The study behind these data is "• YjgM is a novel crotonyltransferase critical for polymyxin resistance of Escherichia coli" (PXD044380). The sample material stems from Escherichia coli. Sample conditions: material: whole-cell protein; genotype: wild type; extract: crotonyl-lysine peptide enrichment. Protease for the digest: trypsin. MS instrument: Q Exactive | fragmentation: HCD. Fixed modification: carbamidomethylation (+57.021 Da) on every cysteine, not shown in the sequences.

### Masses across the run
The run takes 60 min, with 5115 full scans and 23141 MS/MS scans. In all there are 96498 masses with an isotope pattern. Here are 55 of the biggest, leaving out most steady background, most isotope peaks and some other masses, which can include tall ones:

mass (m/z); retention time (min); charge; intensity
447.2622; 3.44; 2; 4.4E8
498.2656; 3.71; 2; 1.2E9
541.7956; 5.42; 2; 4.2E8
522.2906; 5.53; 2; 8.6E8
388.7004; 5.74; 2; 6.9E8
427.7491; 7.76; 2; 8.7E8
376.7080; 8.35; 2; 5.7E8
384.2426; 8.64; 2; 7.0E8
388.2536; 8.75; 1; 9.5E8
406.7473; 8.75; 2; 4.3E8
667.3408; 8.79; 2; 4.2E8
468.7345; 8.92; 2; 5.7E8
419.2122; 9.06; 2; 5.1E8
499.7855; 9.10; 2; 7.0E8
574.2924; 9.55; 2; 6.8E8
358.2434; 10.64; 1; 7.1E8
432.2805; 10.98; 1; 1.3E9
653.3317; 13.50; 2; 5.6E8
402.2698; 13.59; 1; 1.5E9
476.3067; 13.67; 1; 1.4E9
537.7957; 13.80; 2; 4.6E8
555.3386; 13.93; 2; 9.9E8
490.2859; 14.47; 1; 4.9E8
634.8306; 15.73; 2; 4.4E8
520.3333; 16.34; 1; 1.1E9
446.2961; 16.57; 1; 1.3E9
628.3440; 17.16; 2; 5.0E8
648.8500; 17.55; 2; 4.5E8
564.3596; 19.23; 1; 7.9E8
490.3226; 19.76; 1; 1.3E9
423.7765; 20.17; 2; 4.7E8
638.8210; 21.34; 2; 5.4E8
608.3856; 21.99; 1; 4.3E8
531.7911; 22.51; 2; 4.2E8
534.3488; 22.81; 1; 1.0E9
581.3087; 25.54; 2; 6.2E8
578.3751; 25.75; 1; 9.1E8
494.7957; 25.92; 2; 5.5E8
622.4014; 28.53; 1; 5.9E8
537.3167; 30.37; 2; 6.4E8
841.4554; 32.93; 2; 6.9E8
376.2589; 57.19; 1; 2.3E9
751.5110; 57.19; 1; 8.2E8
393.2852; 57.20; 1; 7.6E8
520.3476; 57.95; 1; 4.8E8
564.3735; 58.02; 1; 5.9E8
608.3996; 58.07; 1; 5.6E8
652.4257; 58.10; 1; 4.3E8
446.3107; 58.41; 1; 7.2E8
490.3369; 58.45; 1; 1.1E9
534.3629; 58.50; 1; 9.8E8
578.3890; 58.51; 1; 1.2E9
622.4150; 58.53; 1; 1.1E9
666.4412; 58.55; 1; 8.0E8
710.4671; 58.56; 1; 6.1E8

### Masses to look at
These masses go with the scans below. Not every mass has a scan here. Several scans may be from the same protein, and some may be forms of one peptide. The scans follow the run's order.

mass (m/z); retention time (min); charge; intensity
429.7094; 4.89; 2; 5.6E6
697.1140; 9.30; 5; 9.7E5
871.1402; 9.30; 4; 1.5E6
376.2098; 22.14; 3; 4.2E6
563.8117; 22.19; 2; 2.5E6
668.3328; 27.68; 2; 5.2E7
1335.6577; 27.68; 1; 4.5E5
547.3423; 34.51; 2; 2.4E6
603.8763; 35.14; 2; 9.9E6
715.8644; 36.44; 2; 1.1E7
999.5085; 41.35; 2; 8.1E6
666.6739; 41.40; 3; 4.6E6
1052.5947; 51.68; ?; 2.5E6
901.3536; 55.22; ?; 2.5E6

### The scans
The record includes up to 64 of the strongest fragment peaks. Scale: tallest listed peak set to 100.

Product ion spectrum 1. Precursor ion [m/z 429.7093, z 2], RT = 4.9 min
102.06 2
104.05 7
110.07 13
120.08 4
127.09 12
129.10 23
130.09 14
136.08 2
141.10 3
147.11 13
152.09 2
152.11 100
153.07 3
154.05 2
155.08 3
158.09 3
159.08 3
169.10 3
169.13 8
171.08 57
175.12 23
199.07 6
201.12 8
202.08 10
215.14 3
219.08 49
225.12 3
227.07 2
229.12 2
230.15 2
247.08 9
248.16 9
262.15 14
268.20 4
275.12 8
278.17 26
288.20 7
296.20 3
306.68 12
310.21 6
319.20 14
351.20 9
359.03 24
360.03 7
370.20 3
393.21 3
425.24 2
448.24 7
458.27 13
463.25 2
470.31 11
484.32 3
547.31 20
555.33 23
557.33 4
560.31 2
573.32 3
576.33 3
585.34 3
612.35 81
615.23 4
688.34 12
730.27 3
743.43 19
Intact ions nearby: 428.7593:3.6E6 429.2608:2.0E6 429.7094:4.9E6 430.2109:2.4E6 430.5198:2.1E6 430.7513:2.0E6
Explained peaks: 104.05: imm(M), 158.09: y1-NH3, 175.12: y1, 219.08: a2, 247.08: b2, 262.15: y2, 278.17: y4++, 306.68: y5++, 351.20: internal-GPK(cr), 458.27: y3, 555.33: y4, 612.35: y5
Peptide: DMGPK(cr)SR
Match confidence: 99%
From: Catalase-peroxidase (katG, P13029) (or a close relative)

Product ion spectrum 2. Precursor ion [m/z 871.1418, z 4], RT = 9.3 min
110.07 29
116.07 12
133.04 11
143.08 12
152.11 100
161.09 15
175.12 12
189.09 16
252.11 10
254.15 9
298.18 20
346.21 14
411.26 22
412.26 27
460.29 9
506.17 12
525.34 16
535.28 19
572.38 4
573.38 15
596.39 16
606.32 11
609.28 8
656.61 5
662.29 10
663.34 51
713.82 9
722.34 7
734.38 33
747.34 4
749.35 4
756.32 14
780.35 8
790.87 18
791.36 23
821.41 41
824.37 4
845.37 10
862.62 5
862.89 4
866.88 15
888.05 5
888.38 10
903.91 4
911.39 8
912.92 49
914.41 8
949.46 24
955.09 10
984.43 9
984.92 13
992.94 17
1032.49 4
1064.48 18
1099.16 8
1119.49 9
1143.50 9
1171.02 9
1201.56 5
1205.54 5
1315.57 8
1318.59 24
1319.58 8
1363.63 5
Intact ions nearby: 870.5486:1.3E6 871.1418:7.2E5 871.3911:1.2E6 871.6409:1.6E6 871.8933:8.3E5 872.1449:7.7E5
Explained peaks: 110.07: imm(H), 133.04: imm(C(cam)), 161.09: a2, 175.12: y1, 189.09: b2, 252.11: internal-HN, 254.15: internal-GK(cr), 506.17: b5, 535.28: y5, 606.32: y6, 662.29: y19+++, 663.34: y7, 713.82: y15-NH3++, 722.34: y15++, 734.38: y8, 749.35: b14++, 756.32: b7, 780.35: y22+++, 790.87: y16++, 821.41: y9, 866.88: precursor-NH3++++, 903.91: y18-H2O++, 912.92: y18++, 949.46: y10, 955.09: y27+++, 984.43: y19-NH3++, 992.94: y19++, 1064.48: y11, 1119.49: y21++, 1143.50: b11, 1201.56: y12, 1205.54: y23++, 1363.63: y26++
Peptide: STSDDIHNTTATGK(cr)CPFHQGGHDQSAGAGTTTR
Match confidence: 99%
From: Catalase-peroxidase (katG, P13029) (or a close relative)

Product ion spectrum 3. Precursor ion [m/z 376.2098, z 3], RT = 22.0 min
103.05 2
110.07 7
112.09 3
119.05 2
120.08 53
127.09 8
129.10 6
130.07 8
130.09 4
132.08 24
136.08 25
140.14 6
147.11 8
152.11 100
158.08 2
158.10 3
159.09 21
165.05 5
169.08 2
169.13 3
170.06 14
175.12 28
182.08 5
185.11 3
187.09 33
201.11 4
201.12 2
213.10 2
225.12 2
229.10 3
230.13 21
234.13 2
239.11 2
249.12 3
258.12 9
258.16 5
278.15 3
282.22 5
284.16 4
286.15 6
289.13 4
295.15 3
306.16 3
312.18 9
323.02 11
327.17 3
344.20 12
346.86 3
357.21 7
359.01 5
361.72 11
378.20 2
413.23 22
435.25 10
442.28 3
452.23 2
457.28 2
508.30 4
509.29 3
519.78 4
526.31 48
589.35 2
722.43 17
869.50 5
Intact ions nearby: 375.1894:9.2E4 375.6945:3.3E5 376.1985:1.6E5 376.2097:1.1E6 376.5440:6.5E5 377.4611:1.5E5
Explained peaks: 110.07: imm(H), 112.09: imm(R-NH3), 120.08: imm(F), 158.10: y1-NH3, 159.09: imm(W), 175.12: y1, 230.13: a2, 239.11: internal-TH, 258.12: b2, 295.15: y2-NH3, 312.18: y2, 344.20: internal-FK(cr), 361.72: y5++, 413.23: y3, 435.25: y6++, 457.28: internal-FK(cr)L, 508.30: y4-H2O, 519.78: y7-NH3++, 526.31: y4, 722.43: y5, 869.50: y6
Peptide: AWFK(cr)LTHR
Match confidence: 98%
From: Catalase-peroxidase (katG, P13029) (or a close relative)

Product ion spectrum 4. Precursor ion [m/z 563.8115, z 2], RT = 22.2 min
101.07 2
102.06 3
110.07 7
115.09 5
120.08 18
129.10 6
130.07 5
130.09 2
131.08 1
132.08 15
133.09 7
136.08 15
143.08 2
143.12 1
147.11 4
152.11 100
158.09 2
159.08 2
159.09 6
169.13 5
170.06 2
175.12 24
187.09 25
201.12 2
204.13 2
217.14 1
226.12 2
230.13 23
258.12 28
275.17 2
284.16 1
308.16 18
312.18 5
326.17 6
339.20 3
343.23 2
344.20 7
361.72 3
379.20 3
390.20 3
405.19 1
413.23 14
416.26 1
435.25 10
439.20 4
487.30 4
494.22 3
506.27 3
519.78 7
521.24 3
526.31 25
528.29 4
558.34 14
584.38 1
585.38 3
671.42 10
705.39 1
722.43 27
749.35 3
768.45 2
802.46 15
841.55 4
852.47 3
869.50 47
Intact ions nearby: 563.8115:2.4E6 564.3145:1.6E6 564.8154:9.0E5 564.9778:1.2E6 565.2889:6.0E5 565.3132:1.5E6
Same neutral mass as scan 3, in a different charge state and at about the same time. The peaks in common include that scan's y1, y2, y3, y4, y5, y5++, y6 and y6++.
Explained peaks: 110.07: imm(H), 120.08: imm(F), 158.09: y1-NH3, 159.09: imm(W), 175.12: y1, 230.13: a2, 258.12: b2, 312.18: y2, 344.20: internal-FK(cr), 361.72: y5++, 405.19: b3, 413.23: y3, 435.25: y6++, 519.78: y7-NH3++, 526.31: y4, 528.29: y7++, 722.43: y5, 852.47: y6-NH3, 869.50: y6
Peptide: AWFK(cr)LTHR
Match confidence: 99%
From: Catalase-peroxidase (katG, P13029) (or a close relative)

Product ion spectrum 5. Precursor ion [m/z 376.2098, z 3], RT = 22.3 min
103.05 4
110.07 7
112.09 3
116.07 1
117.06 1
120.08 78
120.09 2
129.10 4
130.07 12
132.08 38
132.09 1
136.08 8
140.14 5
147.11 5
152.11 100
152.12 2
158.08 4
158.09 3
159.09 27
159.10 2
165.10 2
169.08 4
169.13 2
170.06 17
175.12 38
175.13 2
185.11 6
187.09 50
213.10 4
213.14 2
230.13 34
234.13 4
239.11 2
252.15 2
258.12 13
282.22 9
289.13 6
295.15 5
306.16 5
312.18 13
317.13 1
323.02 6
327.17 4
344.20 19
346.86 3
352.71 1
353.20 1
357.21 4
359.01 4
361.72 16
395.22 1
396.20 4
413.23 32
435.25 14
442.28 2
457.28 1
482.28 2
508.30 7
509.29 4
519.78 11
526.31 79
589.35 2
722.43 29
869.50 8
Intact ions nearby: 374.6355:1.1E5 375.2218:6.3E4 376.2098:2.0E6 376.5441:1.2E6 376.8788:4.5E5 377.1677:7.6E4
Same precursor as scan 3 and at about the same time. The peaks in common include that scan's y1, y2, y3, y4, y5, y5++, y6 and y6++.
Explained peaks: 110.07: imm(H), 112.09: imm(R-NH3), 120.08: imm(F), 158.09: y1-NH3, 159.09: imm(W), 175.12: y1, 230.13: a2, 239.11: internal-TH, 258.12: b2, 295.15: y2-NH3, 312.18: y2, 344.20: internal-FK(cr), 352.71: y5-H2O++, 361.72: y5++, 395.22: y3-H2O, 396.20: y3-NH3, 413.23: y3, 435.25: y6++, 457.28: internal-FK(cr)L, 508.30: y4-H2O, 509.29: y4-NH3, 519.78: y7-NH3++, 526.31: y4, 722.43: y5, 869.50: y6
Peptide: AWFK(cr)LTHR
Match confidence: 99%
From: Catalase-peroxidase (katG, P13029) (or a close relative)

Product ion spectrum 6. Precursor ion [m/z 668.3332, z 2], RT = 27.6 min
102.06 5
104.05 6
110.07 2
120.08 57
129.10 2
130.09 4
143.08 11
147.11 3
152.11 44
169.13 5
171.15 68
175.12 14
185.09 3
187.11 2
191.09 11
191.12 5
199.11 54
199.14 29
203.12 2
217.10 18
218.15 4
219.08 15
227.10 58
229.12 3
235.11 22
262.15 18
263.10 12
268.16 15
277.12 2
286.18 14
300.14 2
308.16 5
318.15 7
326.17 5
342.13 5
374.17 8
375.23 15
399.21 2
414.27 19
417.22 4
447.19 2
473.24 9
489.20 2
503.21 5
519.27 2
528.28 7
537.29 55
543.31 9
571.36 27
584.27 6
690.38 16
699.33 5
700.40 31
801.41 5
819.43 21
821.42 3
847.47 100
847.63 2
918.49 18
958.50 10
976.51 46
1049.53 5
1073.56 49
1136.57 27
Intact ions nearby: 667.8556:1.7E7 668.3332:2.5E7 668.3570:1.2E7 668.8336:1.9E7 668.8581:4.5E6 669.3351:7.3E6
Explained peaks: 102.06: imm(E), 120.08: imm(F), 175.12: y1, 199.11: internal-PE-CO, 227.10: internal-PE, 235.11: a2, 262.15: y2, 263.10: b2, 277.12: internal-EF, 308.16: internal-EK(cr)-H2O, 326.17: internal-EK(cr), 342.13: internal-DPE, 374.17: internal-PEF, 375.23: y3, 473.24: internal-FEK(cr), 489.20: b4, 503.21: internal-PEFE, 528.28: y8-H2O++, 537.29: y8++, 571.36: y4, 699.33: internal-PEFEK(cr), 700.40: y5, 847.47: y6, 958.50: y7-H2O, 976.51: y7, 1073.56: y8
Peptide: FDPEFEK(cr)ISR
Match confidence: 99%
From: Catalase-peroxidase (katG, P13029) (or a close relative)

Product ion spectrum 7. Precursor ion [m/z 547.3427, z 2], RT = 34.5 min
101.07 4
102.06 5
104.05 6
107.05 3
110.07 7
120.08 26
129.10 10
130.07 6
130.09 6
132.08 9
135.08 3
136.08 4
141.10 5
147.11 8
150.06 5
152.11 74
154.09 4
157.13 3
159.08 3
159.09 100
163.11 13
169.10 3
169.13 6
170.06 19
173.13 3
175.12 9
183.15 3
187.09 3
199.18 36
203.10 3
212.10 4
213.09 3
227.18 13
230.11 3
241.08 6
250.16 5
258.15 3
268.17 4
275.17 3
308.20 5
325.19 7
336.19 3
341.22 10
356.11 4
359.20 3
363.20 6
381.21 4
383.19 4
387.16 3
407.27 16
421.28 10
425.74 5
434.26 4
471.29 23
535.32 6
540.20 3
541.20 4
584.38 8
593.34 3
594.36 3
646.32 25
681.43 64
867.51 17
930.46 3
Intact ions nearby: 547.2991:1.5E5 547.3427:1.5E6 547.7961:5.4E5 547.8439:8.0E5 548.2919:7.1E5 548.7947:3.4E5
Explained peaks: 101.07: imm(Q), 129.10: y1-H2O, 130.09: y1-NH3, 147.11: y1, 159.09: imm(W), 199.18: a2, 227.18: b2, 258.15: y2-NH3, 275.17: y2, 325.19: internal-K(cr)Q, 341.22: y5++, 407.27: internal-PIK(cr), 425.74: y6-NH3++, 434.26: y6++, 471.29: y3, 535.32: internal-PIK(cr)Q, 584.38: y4, 593.34: internal-WPIK(cr), 681.43: y5, 867.51: y6
Peptide: LLWPIK(cr)QK
Match confidence: 99%
From: Catalase-peroxidase (katG, P13029) (or a close relative)

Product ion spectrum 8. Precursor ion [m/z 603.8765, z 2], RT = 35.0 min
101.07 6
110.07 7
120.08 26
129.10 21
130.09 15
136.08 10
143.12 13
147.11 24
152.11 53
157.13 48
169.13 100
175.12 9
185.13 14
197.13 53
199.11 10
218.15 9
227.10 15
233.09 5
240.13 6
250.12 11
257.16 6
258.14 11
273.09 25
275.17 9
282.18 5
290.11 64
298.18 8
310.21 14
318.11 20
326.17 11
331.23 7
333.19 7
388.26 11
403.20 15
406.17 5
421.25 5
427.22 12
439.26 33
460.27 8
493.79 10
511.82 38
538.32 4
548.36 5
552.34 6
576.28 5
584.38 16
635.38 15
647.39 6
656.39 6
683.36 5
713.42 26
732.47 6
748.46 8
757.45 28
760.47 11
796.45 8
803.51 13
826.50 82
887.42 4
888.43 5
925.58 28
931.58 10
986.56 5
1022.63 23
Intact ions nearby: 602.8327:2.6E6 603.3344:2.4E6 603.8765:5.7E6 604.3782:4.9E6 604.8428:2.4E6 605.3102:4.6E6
Explained peaks: 101.07: imm(Q), 129.10: y1-H2O, 130.09: y1-NH3, 147.11: y1, 157.13: a2, 185.13: b2, 257.16: y2-H2O, 258.14: y2-NH3, 275.17: y2, 282.18: b3, 310.21: internal-LPV, 388.26: y3, 421.25: internal-LEK(cr)-H2O, 439.26: internal-LEK(cr), 511.82: y8++, 538.32: internal-VLEK(cr), 552.34: internal-LEK(cr)I, 584.38: y4, 635.38: internal-PVLEK(cr), 713.42: y5, 748.46: internal-PVLEK(cr)I, 826.50: y6, 925.58: y7, 1022.63: y8
Peptide: ALPVLEK(cr)IQK
Match confidence: 99%
From: Catalase-peroxidase (katG, P13029) (or a close relative)

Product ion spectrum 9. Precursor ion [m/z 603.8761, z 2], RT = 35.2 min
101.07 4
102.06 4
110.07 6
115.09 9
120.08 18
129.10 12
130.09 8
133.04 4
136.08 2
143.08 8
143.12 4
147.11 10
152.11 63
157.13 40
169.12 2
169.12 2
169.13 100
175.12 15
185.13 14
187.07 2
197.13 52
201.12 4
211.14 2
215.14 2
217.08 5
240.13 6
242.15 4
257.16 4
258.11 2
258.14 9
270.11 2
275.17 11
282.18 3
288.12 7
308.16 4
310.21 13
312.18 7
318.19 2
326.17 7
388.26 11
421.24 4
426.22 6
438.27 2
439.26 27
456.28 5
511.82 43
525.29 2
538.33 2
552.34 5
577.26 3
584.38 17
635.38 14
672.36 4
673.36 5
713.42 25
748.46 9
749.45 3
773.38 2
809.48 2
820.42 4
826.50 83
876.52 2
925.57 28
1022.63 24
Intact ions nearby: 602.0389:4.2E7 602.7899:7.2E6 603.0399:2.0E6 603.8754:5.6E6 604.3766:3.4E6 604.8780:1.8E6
Same precursor as scan 8 and at about the same time. The peaks in common include that scan's y2, y3, y4, y5, y6, y7, y8 and y8++.
Explained peaks: 101.07: imm(Q), 102.06: imm(E), 129.10: y1-H2O, 130.09: y1-NH3, 147.11: y1, 157.13: a2, 169.13: internal-PV-CO, 185.13: b2, 197.13: internal-PV, 211.14: internal-LP, 242.15: internal-IQ, 257.16: y2-H2O, 258.14: y2-NH3, 275.17: y2, 282.18: b3, 308.16: internal-EK(cr)-H2O, 310.21: internal-K(cr)I, 326.17: internal-EK(cr), 388.26: y3, 421.24: internal-LEK(cr)-H2O, 438.27: internal-K(cr)IQ, 439.26: internal-LEK(cr), 511.82: y8++, 538.33: internal-VLEK(cr), 552.34: internal-LEK(cr)I, 584.38: y4, 635.38: internal-PVLEK(cr), 713.42: y5, 748.46: internal-PVLEK(cr)I, 809.48: y6-NH3, 826.50: y6, 925.57: y7, 1022.63: y8
Peptide: ALPVLEK(cr)IQK
Match confidence: 99%
From: Catalase-peroxidase (katG, P13029) (or a close relative)

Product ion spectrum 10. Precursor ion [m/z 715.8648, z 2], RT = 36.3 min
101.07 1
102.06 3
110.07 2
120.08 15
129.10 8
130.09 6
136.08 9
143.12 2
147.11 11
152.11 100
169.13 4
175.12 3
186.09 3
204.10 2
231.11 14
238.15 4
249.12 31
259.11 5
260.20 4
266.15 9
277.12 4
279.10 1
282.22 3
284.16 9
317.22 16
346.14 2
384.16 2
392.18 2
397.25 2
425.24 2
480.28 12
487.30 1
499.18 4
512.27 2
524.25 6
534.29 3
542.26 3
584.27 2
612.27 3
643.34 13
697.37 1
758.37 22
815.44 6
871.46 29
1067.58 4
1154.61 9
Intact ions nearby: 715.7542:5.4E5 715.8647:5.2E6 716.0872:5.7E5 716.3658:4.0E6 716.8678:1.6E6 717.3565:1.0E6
Explained peaks: 102.06: a1, 120.08: imm(F), 129.10: y1-H2O, 130.09: y1-NH3, 136.08: imm(Y), 147.11: y1, 249.12: a2, 259.11: b2-H2O, 260.20: y2, 266.15: internal-SK(cr)-H2O, 277.12: b2, 279.10: internal-DY, 284.16: internal-SK(cr), 317.22: y3, 346.14: b3-H2O, 384.16: internal-YYG, 392.18: internal-LDY, 397.25: internal-SK(cr)L, 425.24: internal-K(cr)LD, 480.28: y4, 499.18: internal-DYYG, 512.27: internal-SK(cr)LD, 534.29: y8++, 542.26: b4-H2O, 643.34: y5, 758.37: y6, 871.46: y7, 1067.58: y8, 1154.61: y9
Peptide: EFSK(cr)LDYYGLK
Match confidence: 99%
From: Catalase-peroxidase (katG, P13029) (or a close relative)

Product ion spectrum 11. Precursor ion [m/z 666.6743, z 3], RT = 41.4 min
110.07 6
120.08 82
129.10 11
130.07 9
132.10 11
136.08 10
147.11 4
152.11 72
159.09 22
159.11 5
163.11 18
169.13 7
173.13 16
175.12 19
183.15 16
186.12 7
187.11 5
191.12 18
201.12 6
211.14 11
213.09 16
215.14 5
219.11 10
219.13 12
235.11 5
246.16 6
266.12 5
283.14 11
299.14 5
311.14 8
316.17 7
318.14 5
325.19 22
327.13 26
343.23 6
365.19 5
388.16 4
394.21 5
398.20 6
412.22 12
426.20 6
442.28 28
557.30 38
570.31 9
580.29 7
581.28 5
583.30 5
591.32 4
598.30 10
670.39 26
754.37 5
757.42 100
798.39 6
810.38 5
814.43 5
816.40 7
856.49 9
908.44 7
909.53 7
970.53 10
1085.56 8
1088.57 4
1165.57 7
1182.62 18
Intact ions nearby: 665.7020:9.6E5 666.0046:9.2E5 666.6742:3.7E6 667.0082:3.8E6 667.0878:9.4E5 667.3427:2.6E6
Explained peaks: 120.08: imm(F), 159.09: imm(W), 159.11: internal-VS-CO, 173.13: internal-SL-CO, 175.12: y1, 183.15: internal-PL-CO, 187.11: internal-VS, 191.12: a2, 201.12: internal-SL, 211.14: internal-PL, 213.09: internal-PD, 219.11: b2, 246.16: y2, 316.17: b3, 325.19: internal-PLN, 327.13: internal-PDN, 388.16: internal-NSW, 412.22: internal-PLNS, 426.20: internal-PDNV, 442.28: y3, 557.30: y4, 583.30: y10-NH3++, 598.30: internal-PLNSW, 670.39: y5, 757.42: y6, 798.39: b7-H2O, 816.40: b7, 856.49: y7, 970.53: y8, 1085.56: y9, 1182.62: y10
Peptide: FAPLNSWPDNVSLDK(cr)AR
Match confidence: 99%
From: Catalase-peroxidase (katG, P13029) (or a close relative)

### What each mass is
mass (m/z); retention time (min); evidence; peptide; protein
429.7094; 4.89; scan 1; DMGPK(cr)SR; katG (or a close relative)
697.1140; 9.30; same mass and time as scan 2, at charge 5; STSDDIHNTTATGK(cr)CPFHQGGHDQSAGAGTTTR; katG (or a close relative)
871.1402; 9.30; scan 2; STSDDIHNTTATGK(cr)CPFHQGGHDQSAGAGTTTR; katG (or a close relative)
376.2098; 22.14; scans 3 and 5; AWFK(cr)LTHR; katG (or a close relative)
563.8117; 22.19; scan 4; AWFK(cr)LTHR; katG (or a close relative)
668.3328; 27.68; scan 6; FDPEFEK(cr)ISR; katG (or a close relative)
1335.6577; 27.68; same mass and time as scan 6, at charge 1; FDPEFEK(cr)ISR; katG (or a close relative)
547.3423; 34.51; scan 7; LLWPIK(cr)QK; katG (or a close relative)
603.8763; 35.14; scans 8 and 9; ALPVLEK(cr)IQK; katG (or a close relative)
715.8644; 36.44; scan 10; EFSK(cr)LDYYGLK; katG (or a close relative)
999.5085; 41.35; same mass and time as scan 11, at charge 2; FAPLNSWPDNVSLDK(cr)AR; katG (or a close relative)
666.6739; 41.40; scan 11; FAPLNSWPDNVSLDK(cr)AR; katG (or a close relative)
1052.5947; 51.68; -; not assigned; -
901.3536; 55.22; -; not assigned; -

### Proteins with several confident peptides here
- Scans 1, 2, 3, 4, 5, 6, 7, 8, 9, 10 and 11: 8 peptides of Catalase-peroxidase (katG, P13029). These scans cover residues 2-34, 65-75, 127-143, 145-152, 382-391, 407-421 and 509-518 of its 726 residues. Each could also come from a close relative.